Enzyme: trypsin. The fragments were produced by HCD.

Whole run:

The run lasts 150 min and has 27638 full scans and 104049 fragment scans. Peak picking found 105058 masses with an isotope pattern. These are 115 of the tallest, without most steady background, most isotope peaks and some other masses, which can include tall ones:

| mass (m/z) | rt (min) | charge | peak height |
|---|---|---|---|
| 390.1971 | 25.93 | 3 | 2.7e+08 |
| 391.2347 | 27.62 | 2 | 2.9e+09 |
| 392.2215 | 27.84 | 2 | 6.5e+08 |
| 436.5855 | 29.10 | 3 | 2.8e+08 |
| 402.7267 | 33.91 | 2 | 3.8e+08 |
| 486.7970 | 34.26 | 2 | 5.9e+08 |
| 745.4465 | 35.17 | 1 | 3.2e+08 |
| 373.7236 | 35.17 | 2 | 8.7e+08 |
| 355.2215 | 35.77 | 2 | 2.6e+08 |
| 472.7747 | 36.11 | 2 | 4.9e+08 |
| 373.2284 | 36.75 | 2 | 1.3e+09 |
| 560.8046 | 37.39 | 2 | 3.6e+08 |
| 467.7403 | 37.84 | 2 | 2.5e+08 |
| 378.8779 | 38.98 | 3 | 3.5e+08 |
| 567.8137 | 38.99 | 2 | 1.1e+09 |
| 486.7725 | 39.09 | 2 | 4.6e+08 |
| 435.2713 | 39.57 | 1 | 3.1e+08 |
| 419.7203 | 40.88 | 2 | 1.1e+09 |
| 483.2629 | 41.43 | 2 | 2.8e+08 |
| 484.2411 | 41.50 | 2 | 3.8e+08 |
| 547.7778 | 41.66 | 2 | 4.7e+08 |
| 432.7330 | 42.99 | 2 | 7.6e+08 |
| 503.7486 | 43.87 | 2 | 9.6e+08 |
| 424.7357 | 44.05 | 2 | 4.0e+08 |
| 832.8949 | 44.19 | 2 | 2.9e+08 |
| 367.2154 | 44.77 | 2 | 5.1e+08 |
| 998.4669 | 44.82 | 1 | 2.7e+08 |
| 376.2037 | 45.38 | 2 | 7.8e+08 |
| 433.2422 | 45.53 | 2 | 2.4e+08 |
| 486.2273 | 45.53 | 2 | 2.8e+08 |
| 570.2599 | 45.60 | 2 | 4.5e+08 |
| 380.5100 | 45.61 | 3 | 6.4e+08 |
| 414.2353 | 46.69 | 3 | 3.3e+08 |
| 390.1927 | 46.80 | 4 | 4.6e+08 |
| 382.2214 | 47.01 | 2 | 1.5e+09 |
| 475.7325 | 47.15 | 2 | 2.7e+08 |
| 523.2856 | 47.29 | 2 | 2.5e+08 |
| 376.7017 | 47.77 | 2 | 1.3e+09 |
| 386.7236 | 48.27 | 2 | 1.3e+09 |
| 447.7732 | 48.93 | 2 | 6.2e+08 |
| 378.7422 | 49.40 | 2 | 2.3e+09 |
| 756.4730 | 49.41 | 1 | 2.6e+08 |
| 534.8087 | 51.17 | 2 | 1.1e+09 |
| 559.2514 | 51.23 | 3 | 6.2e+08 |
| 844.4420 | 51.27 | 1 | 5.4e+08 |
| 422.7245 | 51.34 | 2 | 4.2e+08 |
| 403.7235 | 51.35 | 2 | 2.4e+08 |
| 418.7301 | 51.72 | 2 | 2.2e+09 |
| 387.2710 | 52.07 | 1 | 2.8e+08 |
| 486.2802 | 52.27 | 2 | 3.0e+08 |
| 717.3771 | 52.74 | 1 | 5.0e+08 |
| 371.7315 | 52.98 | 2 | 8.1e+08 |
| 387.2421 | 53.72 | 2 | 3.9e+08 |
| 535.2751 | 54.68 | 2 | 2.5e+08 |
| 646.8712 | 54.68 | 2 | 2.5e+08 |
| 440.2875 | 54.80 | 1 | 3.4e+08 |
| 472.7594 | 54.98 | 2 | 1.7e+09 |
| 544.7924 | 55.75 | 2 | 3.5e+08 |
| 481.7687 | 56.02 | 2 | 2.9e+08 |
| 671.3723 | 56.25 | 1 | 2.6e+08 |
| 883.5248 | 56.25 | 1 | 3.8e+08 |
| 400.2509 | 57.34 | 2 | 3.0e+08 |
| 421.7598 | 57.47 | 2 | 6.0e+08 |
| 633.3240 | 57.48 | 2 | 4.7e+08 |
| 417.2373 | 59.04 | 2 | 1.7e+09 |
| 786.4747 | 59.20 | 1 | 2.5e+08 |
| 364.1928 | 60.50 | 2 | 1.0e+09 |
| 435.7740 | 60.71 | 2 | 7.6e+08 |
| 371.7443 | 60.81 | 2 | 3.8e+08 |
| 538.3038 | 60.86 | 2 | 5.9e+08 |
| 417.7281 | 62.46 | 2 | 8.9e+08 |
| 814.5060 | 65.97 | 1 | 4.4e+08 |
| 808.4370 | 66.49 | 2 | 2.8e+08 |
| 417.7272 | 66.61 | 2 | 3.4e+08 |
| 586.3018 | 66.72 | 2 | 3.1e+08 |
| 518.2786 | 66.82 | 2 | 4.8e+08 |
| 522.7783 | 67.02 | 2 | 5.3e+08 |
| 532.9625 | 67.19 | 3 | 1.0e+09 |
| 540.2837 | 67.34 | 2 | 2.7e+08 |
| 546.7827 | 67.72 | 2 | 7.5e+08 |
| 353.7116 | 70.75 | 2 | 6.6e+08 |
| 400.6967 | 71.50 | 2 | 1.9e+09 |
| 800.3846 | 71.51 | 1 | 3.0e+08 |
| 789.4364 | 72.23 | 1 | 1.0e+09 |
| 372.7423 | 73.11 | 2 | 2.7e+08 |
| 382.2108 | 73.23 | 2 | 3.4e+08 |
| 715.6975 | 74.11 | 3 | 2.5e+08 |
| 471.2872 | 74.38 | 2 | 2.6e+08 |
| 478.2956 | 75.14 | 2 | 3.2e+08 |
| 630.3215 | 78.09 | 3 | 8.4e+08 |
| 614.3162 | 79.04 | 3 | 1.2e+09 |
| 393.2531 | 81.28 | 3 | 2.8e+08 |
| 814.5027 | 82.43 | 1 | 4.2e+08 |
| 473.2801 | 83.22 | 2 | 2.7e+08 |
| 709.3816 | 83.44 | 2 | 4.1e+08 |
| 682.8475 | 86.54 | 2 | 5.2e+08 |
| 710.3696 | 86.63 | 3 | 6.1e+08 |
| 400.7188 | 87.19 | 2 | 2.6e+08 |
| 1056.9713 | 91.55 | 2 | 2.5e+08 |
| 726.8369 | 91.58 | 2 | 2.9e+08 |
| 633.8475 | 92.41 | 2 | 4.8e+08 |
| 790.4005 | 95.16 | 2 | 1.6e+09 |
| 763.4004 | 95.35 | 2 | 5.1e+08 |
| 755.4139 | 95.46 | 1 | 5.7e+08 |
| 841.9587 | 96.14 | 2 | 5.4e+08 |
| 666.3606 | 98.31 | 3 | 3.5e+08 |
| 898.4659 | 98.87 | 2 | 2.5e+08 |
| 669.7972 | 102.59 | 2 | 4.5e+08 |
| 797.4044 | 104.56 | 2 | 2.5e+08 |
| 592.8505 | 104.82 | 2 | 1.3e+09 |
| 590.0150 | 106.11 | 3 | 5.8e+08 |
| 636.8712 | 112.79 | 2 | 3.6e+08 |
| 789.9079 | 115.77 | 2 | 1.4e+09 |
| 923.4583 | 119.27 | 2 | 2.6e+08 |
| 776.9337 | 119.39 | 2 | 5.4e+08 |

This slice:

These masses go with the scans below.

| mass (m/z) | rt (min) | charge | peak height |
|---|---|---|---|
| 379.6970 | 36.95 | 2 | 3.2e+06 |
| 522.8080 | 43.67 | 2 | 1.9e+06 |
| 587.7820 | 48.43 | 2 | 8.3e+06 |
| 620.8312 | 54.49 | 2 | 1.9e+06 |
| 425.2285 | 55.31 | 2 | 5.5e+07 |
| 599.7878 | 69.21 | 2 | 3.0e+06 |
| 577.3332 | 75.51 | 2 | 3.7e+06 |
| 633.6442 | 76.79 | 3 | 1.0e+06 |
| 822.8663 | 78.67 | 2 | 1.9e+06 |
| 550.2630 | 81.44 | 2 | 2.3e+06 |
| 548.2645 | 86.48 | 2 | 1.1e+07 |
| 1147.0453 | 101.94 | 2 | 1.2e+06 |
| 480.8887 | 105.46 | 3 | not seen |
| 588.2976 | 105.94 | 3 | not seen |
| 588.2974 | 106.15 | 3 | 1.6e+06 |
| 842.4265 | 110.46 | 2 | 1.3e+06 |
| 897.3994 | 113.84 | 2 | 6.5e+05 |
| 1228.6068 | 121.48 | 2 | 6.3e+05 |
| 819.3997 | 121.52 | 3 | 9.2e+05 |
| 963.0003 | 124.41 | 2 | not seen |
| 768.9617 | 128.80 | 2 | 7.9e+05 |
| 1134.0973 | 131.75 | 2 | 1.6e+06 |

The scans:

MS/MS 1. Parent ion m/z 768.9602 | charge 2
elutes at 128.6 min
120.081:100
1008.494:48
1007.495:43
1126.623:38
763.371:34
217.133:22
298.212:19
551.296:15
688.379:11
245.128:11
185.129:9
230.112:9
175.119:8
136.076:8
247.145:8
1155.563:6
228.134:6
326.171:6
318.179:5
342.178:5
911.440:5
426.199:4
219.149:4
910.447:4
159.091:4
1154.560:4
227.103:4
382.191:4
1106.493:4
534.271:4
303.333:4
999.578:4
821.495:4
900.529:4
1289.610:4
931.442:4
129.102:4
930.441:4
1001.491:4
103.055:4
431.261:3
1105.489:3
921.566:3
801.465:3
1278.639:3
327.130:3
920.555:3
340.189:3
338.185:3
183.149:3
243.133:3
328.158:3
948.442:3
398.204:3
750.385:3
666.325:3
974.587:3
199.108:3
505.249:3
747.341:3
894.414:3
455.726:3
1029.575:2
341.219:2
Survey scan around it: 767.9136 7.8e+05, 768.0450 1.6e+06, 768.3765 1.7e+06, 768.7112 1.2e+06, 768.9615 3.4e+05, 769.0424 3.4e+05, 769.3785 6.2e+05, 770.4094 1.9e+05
Proposed peptide: LALLPEVIPTPAFR (secure)
Labelled peaks: y1 175.119, y6 688.379, y7 801.465, y8 900.529, y9 1029.575, y10 1126.623, b2 185.129, b3 298.212, int PEV 326.171, int LPE 340.189, immonium F 120.081

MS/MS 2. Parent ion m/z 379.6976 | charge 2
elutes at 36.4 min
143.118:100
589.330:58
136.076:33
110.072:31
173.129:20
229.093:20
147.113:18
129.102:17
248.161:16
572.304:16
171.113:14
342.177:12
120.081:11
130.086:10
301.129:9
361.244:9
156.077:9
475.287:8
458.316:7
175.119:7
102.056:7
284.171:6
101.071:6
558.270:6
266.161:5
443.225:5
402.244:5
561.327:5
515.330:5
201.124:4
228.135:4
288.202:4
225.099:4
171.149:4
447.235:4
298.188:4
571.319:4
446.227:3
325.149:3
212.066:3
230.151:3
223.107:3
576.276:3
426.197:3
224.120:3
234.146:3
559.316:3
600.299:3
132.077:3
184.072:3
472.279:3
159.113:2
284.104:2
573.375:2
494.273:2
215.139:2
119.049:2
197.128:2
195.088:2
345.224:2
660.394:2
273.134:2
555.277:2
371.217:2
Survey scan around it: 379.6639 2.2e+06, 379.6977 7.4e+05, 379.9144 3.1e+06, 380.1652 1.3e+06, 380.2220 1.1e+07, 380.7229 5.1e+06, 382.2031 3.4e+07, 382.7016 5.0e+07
Proposed peptide: unknown

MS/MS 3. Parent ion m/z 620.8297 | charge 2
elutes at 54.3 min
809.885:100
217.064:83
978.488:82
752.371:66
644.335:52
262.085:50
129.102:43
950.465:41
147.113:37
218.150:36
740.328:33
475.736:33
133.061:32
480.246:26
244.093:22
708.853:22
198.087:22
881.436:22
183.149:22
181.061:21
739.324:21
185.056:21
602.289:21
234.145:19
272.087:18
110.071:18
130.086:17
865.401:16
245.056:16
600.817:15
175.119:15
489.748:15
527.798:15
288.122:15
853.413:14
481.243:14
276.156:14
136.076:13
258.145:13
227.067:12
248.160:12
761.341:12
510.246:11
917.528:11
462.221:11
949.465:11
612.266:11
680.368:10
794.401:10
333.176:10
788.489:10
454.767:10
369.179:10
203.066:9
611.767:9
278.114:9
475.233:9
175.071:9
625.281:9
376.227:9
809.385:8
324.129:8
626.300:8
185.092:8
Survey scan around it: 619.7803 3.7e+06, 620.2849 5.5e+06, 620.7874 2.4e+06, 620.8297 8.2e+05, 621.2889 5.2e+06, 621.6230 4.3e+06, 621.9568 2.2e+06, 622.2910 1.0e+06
Proposed peptide: DAHESVGLIATK (probable)
Labelled peaks: y1 147.113, y2 248.160, y8 788.489, y9 917.528, y10++ 527.798, b3 324.129, b8 809.385, y1-H2O 129.102, y1-NH3 130.086, immonium H 110.071

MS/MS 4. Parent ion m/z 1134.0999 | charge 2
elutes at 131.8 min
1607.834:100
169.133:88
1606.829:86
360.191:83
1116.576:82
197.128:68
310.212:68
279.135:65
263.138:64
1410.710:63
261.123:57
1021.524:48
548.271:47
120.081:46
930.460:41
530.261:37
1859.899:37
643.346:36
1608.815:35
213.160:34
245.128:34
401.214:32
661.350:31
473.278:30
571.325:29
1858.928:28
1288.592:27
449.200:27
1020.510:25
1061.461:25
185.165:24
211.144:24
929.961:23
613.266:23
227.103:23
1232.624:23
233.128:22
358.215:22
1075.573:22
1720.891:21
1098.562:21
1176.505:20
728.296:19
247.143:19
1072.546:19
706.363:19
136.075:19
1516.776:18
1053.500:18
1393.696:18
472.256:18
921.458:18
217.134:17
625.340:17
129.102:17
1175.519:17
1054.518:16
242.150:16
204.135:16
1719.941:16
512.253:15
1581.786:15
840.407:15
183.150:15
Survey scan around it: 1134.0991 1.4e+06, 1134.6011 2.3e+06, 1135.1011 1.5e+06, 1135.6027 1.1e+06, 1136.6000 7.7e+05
Proposed peptide: TSPYVLPVPFLNVLNGGSHAGGA (probable)
Labelled peaks: y8 613.266, y10 840.407, y12 1053.500, y15 1410.710, y17 1606.829, y18 1719.941, b4 449.200, b5 548.271, b6 661.350, y11-H2O 921.458, y15-NH3 1393.696, b5-H2O 530.261, b6-H2O 643.346, int VLP 310.212, int PYV 360.191, int PFLN 472.256, int PYVL 473.278, int PFLNV 571.325, immonium F 120.081, immonium Y 136.075, y17 isotope 1607.834

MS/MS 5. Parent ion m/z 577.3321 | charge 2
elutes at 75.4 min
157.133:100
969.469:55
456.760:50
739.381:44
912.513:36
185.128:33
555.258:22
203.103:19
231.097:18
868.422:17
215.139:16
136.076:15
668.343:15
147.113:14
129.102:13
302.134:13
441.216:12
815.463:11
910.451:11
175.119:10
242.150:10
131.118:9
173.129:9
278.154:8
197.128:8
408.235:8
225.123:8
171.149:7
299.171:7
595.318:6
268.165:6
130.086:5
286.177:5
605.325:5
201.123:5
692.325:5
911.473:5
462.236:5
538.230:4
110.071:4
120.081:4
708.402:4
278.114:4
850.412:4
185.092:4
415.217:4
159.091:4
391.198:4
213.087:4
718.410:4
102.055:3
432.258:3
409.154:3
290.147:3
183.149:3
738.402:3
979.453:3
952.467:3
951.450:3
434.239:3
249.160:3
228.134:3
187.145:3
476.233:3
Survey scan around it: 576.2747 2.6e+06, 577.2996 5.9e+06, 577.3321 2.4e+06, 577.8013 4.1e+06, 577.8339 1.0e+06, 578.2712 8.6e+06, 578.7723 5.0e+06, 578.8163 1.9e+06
Proposed peptide: LQPPITTLDR (secure)
Labelled peaks: y1 175.119, y2 290.147, y5 605.325, y6 718.410, y7 815.463, y7++ 408.235, y8 912.513, y8++ 456.760, b2 242.150, b2-NH3 225.123

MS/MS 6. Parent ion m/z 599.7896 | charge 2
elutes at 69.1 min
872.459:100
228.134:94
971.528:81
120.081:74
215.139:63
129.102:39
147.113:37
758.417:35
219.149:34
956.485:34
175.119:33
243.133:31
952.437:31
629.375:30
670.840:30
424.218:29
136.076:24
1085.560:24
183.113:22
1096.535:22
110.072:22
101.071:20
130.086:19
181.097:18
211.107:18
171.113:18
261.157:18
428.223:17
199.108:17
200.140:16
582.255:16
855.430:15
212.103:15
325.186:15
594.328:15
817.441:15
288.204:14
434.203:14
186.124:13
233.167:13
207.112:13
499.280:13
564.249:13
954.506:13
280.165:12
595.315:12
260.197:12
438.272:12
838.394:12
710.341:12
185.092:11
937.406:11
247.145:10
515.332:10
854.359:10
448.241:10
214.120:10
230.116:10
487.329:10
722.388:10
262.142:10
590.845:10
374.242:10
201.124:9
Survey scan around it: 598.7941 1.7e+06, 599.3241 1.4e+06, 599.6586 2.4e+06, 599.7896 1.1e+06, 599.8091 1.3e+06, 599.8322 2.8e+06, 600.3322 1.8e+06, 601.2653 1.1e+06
Proposed peptide: VFNQDFSVDK (secure)
Labelled peaks: y1 147.113, y2 262.142, y4 448.241, y5 595.315, y6 710.341, y7 838.394, y8 952.437, b2 247.145, y1-H2O 129.102, y1-NH3 130.086, a2 219.149, immonium Q 101.071, immonium F 120.081
Apparently also in the isolation window: QTLLPTTSHSQDINLK/3 at m/z 599.32, with b2 230.116, y2 260.197, y3 374.242, y4 487.329, y7 817.441, y8 954.506

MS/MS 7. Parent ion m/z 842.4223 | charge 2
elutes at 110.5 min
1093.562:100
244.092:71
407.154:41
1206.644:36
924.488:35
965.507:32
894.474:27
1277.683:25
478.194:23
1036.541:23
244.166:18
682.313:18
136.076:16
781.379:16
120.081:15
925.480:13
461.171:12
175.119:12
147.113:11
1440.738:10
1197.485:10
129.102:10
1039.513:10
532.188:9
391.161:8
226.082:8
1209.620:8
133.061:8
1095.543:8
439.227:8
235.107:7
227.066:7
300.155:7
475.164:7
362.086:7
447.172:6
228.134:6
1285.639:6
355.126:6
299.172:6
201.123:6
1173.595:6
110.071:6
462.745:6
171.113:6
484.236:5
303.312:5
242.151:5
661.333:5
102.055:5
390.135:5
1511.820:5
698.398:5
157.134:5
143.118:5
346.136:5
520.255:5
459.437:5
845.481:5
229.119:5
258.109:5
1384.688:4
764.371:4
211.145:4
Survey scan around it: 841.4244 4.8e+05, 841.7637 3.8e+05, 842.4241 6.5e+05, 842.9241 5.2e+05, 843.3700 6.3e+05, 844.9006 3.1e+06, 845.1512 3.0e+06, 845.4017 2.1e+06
Proposed peptide: DQYALGAALVNEYTR (secure)
Labelled peaks: y1 175.119, y3 439.227, y5 682.313, y6 781.379, y7 894.474, y8 965.507, y9 1036.541, y10 1093.562, y11 1206.644, y12 1277.683, y13 1440.738, b2 244.092, b3 407.154, b4 478.194, b2-H2O 226.082, b2-NH3 227.066, b3-NH3 390.135, b4-NH3 461.171, int LG-CO 143.118, int LG 171.113, int YA 235.107, int ALG 242.151, immonium E 102.055, immonium Y 136.076

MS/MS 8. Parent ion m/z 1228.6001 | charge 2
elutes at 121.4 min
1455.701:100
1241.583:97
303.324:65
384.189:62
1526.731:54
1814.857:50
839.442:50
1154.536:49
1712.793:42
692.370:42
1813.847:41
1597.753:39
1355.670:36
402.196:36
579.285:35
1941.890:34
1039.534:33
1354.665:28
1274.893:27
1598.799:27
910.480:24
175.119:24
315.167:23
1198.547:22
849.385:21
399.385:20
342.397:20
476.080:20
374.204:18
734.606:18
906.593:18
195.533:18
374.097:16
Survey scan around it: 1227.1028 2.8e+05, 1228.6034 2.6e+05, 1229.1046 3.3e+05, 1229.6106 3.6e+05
Proposed peptide: ISNSIQTDAATLSDEAFIEQFR (secure)
Labelled peaks: y1 175.119, y4 579.285, y5 692.370, y6 839.442, y7 910.480, y8 1039.534, y9 1154.536, y10 1241.583, y11 1354.665, y12 1455.701, y13 1526.731, y15 1712.793, y16 1813.847, y17 1941.890, b3 315.167, b4 402.196, b4-H2O 384.189, a4 374.204, y11 isotope 1355.670, y16 isotope 1814.857

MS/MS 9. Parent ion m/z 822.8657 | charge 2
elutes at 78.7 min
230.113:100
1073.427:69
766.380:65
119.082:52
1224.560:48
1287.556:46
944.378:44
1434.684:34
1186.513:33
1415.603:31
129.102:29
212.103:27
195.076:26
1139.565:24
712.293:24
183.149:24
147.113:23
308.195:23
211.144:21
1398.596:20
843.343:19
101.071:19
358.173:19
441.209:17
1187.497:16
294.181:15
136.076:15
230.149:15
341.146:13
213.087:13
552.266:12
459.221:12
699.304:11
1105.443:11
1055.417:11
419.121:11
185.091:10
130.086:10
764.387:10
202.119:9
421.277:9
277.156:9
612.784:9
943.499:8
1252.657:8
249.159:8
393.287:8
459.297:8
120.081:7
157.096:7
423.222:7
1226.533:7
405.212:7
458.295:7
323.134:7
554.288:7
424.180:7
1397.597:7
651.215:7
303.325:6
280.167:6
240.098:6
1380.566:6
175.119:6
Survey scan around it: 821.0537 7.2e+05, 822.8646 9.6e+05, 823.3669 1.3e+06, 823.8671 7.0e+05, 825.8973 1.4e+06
Proposed peptide: TQQTIETMC[Carbamidomethyl]EEFK (secure)
Labelled peaks: y1 147.113, y2 294.181, y3 423.222, y4 552.266, y5 712.293, y6 843.343, y7 944.378, y8 1073.427, y9 1186.513, y10 1287.556, y11 1415.603, b2 230.113, b3 358.173, b4 459.221, y1-H2O 129.102, y1-NH3 130.086, y2-NH3 277.156, y3-H2O 405.212, y8-H2O 1055.417, y11-H2O 1397.597, y11-NH3 1398.596, y11-H2O++ 699.304, b2-H2O 212.103, b2-NH3 213.087, b3-NH3 341.146, b4-H2O 441.209, b5-H2O 554.288, a2 202.119, int C[Carbamidomethyl]EE 419.121, immonium Q 101.071, immonium F 120.081

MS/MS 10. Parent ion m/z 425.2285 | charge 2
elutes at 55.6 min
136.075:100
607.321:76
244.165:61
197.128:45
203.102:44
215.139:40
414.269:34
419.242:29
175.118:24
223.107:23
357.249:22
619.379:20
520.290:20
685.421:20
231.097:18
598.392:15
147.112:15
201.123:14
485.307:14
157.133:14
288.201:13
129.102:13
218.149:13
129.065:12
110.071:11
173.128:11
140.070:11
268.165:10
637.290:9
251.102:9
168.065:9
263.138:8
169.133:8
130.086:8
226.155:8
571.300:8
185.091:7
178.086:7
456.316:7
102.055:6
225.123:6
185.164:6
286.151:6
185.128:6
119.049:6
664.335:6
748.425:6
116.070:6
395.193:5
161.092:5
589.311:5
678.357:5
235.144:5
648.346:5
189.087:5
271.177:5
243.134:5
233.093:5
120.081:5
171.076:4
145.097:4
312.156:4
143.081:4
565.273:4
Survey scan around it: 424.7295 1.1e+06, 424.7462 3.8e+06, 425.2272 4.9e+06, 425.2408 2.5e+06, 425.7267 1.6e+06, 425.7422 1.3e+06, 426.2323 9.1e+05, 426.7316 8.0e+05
Proposed peptide: unidentified

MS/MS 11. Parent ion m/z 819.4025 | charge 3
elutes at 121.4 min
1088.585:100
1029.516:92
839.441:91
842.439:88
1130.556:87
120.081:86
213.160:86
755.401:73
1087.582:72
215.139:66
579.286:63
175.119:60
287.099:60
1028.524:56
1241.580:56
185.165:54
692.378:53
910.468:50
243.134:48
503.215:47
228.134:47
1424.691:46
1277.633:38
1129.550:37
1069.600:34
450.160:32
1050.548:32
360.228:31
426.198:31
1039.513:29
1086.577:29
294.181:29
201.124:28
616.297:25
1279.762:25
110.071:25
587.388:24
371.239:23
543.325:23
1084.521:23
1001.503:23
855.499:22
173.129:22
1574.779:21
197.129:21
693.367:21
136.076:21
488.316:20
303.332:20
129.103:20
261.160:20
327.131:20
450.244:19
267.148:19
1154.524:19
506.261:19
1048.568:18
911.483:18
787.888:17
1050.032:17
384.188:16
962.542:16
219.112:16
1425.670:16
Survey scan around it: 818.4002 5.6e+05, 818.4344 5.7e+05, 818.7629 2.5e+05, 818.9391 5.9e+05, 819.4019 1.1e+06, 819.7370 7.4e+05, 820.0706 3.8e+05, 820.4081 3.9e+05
The same neutral mass as scan 8, in a different charge state and at about the same time. Recurring here: scan 8's y1, y4, y5, y6, y7, y8 and y10.
Proposed peptide: ISNSIQTDAATLSDEAFIEQFR (probable)
Labelled peaks: y1 175.119, y3 450.244, y4 579.286, y5 692.378, y6 839.441, y7 910.468, y8 1039.513, y10 1241.580, b2 201.124, b10 1001.503, b4-H2O 384.188, b11-H2O 1084.521, a2 173.129, immonium F 120.081

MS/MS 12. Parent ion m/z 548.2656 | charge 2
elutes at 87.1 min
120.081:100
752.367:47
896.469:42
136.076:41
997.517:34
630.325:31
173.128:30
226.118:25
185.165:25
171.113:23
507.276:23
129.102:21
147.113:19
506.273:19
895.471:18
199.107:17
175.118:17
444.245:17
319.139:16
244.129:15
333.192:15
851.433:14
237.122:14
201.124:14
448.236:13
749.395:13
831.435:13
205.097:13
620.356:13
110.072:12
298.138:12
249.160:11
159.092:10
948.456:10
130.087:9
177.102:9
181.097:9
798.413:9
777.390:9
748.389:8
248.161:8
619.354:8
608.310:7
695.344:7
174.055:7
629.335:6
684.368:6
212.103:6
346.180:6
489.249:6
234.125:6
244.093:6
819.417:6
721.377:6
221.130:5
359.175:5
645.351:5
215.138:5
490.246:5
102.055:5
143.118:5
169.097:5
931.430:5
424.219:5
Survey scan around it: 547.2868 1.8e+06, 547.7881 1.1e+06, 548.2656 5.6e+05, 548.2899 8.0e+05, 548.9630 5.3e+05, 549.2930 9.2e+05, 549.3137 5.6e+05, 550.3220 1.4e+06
Proposed peptide: FGNFPAEWK (secure)
Labelled peaks: y1 147.113, y2 333.192, y5 630.325, y6 777.390, y8 948.456, b2 205.097, b3 319.139, y1-H2O 129.102, y1-NH3 130.087, y8-NH3 931.430, a2 177.102, int PAE 298.138, immonium E 102.055, immonium F 120.081, immonium W 159.092

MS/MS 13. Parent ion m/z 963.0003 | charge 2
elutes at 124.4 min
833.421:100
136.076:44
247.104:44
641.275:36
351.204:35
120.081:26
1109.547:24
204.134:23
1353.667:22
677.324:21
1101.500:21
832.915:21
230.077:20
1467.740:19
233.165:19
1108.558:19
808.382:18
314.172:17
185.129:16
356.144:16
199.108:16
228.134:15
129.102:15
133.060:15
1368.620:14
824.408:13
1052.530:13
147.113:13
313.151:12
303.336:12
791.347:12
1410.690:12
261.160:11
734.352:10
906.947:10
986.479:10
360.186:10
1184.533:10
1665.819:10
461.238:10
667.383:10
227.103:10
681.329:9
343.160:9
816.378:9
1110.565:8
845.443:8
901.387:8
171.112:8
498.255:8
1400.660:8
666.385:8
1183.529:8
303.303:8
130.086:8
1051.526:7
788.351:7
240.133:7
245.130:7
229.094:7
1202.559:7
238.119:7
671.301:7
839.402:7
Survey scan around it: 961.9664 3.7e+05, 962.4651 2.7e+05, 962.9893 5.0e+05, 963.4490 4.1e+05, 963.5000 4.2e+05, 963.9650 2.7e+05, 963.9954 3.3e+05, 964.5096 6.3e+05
Proposed peptide: LFPTGGPFGGNDVTTIFGK (probable)
Labelled peaks: y1 147.113, y2 204.134, y3 351.204, y6 666.385, y10 1051.526, y11 1108.558, y17++ 832.915, b2 261.160, y1-H2O 129.102, y1-NH3 130.086, y17-NH3++ 824.408, a2 233.165, int GGN 229.094, int PTGG 313.151, immonium F 120.081

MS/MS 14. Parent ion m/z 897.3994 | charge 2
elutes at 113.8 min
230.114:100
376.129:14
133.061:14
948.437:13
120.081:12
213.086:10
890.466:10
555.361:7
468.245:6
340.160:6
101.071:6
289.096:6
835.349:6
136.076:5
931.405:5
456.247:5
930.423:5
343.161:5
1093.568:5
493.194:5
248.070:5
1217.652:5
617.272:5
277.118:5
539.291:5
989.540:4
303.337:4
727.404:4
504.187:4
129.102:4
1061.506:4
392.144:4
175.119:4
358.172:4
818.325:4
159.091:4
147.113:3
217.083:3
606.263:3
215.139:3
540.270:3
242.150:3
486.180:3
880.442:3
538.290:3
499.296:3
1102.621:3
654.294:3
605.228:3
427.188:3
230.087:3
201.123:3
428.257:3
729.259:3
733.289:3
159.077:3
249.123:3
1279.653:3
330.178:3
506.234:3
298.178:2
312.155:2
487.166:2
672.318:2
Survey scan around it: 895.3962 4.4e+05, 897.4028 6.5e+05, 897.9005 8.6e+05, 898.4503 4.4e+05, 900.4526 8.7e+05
Proposed peptide: FEDTLDNIIQSC[Carbamidomethyl]QPN (secure)
Labelled peaks: y1 133.061, y2 230.114, y3 358.172, y5 605.228, y6 733.289, b2 277.118, b3 392.144, b4 493.194, b7 835.349, b8 948.437, b9 1061.506, y2-NH3 213.086, y3-H2O 340.160, b7-NH3 818.325, b8-H2O 930.423, b8-NH3 931.405, a2 249.123, int TL 215.139, int DT 217.083, int IQ 242.150, int SC[Carbamidomethyl] 248.070, int C[Carbamidomethyl]Q 289.096, int LDN 343.161, int QSC[Carbamidomethyl] 376.129, int LDNI 456.247, int QSC[Carbamidomethyl]Q 504.187, immonium Q 101.071, immonium F 120.081

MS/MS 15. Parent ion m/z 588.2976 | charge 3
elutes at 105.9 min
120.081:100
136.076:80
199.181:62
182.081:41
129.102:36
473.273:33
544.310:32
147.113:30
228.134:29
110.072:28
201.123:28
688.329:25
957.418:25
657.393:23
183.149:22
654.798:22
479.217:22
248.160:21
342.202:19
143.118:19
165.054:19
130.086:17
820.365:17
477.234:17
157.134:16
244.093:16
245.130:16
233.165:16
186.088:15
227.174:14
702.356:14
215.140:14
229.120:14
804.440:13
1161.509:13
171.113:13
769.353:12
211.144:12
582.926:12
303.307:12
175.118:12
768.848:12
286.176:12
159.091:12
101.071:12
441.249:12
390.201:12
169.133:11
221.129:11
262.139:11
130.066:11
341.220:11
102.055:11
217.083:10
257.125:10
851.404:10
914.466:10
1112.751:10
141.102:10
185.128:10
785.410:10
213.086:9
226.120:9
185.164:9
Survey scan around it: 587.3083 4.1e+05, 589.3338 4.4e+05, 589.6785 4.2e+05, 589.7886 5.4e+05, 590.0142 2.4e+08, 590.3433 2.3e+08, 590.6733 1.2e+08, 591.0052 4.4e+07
Proposed peptide: ILDIFGFHDVESQDK (probable)
Labelled peaks: y1 147.113, y2 262.139, y3 390.201, y4 477.234, y7 820.365, y8 957.418, y8++ 479.217, y10 1161.509, y11++ 654.798, y13++ 768.848, b2 227.174, b3 342.202, y1-H2O 129.102, y1-NH3 130.086, a2 199.181, immonium Q 101.071, immonium E 102.055, immonium H 110.072, immonium F 120.081, y13++ isotope 769.353

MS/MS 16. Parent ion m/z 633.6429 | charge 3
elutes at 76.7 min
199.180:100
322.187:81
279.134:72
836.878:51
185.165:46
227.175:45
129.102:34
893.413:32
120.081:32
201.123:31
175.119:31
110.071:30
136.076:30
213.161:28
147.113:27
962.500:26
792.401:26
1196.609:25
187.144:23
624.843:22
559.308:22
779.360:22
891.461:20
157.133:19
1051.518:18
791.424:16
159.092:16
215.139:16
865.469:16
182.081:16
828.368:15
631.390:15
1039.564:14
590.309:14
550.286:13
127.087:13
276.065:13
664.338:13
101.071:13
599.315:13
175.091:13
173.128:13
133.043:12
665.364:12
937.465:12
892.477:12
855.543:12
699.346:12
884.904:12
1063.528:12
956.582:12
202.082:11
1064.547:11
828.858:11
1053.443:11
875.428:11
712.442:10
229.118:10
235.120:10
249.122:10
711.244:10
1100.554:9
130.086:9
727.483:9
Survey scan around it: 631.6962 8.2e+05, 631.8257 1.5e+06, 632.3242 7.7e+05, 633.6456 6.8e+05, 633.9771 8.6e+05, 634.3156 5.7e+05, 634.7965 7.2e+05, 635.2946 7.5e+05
Proposed peptide: ILDC[Carbamidomethyl]NSPHAVQNLDFR (secure)
Labelled peaks: y1 175.119, y2 322.187, y5 664.338, y6 792.401, y7 891.461, y8 962.500, y9++ 550.286, y10 1196.609, y12++ 699.346, y13++ 779.360, y14++ 836.878, y15++ 893.413, b2 227.175, y10-NH3++ 590.309, y14-NH3++ 828.368, y15-NH3++ 884.904, a2 199.180, int LD-CO 201.123, int NS 202.082, int LD 229.118, int DC[Carbamidomethyl] 276.065, immonium Q 101.071, immonium H 110.071, immonium F 120.081, immonium C(cam) 133.043

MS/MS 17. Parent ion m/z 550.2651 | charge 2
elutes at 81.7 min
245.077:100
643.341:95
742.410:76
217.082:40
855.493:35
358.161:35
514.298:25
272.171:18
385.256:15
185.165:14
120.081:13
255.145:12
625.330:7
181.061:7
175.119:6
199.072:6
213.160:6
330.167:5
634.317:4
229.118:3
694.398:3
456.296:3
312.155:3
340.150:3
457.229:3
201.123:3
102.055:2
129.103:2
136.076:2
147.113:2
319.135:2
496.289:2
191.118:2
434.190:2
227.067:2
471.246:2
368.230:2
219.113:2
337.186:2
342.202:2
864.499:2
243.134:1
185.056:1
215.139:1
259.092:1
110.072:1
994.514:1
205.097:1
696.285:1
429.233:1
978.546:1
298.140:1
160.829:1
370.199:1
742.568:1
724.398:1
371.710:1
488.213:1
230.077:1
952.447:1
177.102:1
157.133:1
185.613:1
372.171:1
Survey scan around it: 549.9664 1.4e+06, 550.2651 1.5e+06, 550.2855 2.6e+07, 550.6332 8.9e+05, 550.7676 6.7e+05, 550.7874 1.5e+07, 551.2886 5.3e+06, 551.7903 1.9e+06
Proposed peptide: FGNFPAEW[Trp->Kynurenin]K (outside chance)
Labelled peaks: y1 147.113, y2 337.186, y5 634.317, y8 952.447, b2 205.097, b3 319.135, y1-H2O 129.103, a2 177.102, immonium E 102.055, immonium F 120.081

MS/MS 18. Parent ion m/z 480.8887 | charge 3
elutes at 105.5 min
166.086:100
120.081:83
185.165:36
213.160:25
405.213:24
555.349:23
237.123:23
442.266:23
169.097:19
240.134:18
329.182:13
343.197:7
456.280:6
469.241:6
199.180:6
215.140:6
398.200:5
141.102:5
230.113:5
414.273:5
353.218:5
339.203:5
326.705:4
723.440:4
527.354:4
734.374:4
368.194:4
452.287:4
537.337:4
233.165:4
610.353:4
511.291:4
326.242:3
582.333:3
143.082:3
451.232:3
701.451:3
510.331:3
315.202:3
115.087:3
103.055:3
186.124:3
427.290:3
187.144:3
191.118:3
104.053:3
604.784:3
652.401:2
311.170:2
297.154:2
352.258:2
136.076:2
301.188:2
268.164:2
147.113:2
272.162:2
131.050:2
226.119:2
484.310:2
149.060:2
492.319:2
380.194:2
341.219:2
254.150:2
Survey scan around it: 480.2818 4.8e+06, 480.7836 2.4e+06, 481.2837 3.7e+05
Proposed peptide: not identified

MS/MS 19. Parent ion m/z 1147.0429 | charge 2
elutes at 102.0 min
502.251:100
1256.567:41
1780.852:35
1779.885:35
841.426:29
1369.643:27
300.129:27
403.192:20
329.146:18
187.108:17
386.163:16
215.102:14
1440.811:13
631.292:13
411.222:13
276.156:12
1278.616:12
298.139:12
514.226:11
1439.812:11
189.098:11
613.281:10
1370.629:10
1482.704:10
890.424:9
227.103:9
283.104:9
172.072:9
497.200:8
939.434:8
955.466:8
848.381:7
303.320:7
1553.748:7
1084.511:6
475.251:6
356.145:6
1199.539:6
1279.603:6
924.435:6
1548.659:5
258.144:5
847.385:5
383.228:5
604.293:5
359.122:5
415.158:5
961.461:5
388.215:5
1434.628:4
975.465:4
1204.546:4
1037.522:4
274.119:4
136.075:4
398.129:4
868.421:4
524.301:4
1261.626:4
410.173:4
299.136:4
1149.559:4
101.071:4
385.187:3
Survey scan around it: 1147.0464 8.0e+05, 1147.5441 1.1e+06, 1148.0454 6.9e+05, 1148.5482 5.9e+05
Proposed peptide: DVNGQPEALLGDENPIEPEEK (secure)
Labelled peaks: y2 276.156, y4 502.251, y5 631.292, y7 841.426, y8 955.466, y9 1084.511, y10 1199.539, y11 1256.567, y12 1369.643, y13 1482.704, y14 1553.748, y16 1779.885, y16++ 890.424, b2 215.102, b3 329.146, b4 386.163, b5 514.226, b9 924.435, b10 1037.522, y2-H2O 258.144, y5-H2O 613.281, b5-NH3 497.200, b14-H2O 1434.628, a2 187.108, int NG 172.072, int PE 227.103, int PEA 298.139, int NGQ 300.129, int EPE 356.145, int PEAL 411.222, immonium Q 101.071

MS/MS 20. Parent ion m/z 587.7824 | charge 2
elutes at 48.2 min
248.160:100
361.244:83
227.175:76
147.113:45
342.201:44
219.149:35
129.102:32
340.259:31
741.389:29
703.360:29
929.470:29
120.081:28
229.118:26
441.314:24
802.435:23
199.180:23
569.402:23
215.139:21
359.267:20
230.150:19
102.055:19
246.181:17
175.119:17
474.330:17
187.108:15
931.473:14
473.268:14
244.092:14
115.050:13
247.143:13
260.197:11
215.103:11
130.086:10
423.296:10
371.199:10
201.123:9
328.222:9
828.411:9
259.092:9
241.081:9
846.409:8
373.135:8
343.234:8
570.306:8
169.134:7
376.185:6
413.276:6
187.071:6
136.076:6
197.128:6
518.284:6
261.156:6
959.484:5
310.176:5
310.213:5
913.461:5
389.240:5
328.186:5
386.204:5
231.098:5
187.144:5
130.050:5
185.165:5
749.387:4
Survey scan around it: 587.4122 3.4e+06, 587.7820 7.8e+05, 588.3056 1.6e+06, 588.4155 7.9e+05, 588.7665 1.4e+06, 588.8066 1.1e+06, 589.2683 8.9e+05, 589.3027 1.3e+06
Proposed peptide: GGEEVNAEELK (secure)
Labelled peaks: y1 147.113, y2 260.197, y3 389.240, y4 518.284, y6 703.360, y7 802.435, y8 931.473, b2 115.050, b3 244.092, b4 373.135, y1-H2O 129.102, y1-NH3 130.086, y8-H2O 913.461, immonium E 102.055

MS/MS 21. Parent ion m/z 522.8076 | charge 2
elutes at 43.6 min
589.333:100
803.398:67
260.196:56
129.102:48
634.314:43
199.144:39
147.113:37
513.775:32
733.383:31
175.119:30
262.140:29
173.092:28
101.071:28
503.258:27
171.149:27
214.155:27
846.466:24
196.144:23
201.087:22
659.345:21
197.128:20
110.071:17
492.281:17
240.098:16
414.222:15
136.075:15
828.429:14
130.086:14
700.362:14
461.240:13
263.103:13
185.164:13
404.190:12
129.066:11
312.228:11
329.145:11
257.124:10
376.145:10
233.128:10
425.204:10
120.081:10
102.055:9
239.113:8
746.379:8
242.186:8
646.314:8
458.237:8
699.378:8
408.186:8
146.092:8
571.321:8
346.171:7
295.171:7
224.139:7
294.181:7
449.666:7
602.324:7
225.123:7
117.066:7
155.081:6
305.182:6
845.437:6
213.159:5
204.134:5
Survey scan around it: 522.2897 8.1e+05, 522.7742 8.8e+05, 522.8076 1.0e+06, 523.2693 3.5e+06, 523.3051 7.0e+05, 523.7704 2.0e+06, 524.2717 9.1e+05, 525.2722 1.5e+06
Proposed peptide: VVIVGGSQTGK (secure)
Labelled peaks: y1 147.113, y2 204.134, y3 305.182, y7 634.314, y8 733.383, y9 846.466, b2 199.144, b3 312.228, y1-H2O 129.102, y1-NH3 130.086, a2 171.149, immonium Q 101.071

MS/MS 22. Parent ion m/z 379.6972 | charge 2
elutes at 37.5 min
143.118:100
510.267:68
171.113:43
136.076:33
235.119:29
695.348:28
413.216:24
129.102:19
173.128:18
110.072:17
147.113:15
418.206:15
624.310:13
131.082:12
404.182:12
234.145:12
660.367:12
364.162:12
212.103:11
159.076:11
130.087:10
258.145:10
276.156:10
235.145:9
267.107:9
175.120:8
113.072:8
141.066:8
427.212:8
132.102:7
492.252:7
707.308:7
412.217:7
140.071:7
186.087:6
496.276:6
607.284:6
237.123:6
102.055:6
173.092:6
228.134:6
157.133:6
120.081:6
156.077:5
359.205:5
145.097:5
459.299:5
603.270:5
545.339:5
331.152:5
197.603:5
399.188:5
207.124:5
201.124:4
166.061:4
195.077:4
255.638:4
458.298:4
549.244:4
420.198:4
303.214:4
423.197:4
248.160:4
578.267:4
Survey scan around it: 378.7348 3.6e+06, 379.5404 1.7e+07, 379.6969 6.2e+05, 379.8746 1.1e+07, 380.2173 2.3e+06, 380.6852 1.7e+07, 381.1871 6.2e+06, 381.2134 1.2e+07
Proposed peptide: unassigned

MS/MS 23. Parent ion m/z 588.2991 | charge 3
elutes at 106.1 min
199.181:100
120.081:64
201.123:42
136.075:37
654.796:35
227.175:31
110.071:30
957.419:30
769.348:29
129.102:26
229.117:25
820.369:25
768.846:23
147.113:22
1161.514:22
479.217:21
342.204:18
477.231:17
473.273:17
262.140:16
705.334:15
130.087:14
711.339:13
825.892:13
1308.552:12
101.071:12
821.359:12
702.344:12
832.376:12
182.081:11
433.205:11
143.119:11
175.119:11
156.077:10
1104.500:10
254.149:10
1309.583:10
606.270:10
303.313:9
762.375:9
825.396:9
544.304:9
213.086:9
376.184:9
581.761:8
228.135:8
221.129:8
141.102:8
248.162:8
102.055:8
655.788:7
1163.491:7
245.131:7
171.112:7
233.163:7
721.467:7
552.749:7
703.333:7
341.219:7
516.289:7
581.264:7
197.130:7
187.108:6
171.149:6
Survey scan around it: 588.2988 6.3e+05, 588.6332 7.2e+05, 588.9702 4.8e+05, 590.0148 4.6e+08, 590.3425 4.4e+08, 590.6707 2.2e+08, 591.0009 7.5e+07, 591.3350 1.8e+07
The same precursor as scan 15 and at about the same time. Shared peaks include that scan's y2, y4, y7, y8, y8++, y10, y11++ and y13++.
Proposed peptide: ILDIFGFHDVESQDK (probable)
Labelled peaks: y1 147.113, y2 262.140, y4 477.231, y5 606.270, y6 705.334, y7 820.369, y8 957.419, y8++ 479.217, y9 1104.500, y9++ 552.749, y10 1161.514, y10++ 581.264, y11++ 654.796, y12++ 711.339, y13++ 768.846, y14++ 825.396, b2 227.175, b3 342.204, y1-H2O 129.102, y1-NH3 130.087, y12-H2O++ 702.344, a2 199.181, int LD-CO 201.123, int LD 229.117, int DIF 376.184, int DIFG 433.205, immonium Q 101.071, immonium E 102.055, immonium H 110.071, immonium F 120.081, y10++ isotope 581.761, y13++ isotope 769.348, y14++ isotope 825.892

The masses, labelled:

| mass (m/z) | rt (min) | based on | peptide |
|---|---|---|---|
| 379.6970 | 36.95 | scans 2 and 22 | unknown |
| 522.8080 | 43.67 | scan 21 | VVIVGGSQTGK |
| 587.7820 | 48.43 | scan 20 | GGEEVNAEELK |
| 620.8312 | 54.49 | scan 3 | DAHESVGLIATK |
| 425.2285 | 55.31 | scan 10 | unknown |
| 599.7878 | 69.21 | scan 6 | VFNQDFSVDK |
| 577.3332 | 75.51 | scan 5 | LQPPITTLDR |
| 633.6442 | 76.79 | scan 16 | ILDC[Carbamidomethyl]NSPHAVQNLDFR |
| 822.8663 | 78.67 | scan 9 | TQQTIETMC[Carbamidomethyl]EEFK |
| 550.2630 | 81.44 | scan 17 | FGNFPAEW[Trp->Kynurenin]K (only a guess) |
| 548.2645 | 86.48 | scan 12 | FGNFPAEWK |
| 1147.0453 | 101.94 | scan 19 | DVNGQPEALLGDENPIEPEEK |
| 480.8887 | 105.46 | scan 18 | unknown |
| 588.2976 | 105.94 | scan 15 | ILDIFGFHDVESQDK |
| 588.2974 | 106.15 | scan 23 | ILDIFGFHDVESQDK |
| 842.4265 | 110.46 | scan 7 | DQYALGAALVNEYTR |
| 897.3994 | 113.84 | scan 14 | FEDTLDNIIQSC[Carbamidomethyl]QPN |
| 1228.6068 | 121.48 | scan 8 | ISNSIQTDAATLSDEAFIEQFR |
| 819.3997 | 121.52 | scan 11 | ISNSIQTDAATLSDEAFIEQFR |
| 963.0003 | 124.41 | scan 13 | LFPTGGPFGGNDVTTIFGK |
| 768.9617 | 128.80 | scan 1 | LALLPEVIPTPAFR |
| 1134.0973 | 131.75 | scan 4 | TSPYVLPVPFLNVLNGGSHAGGA |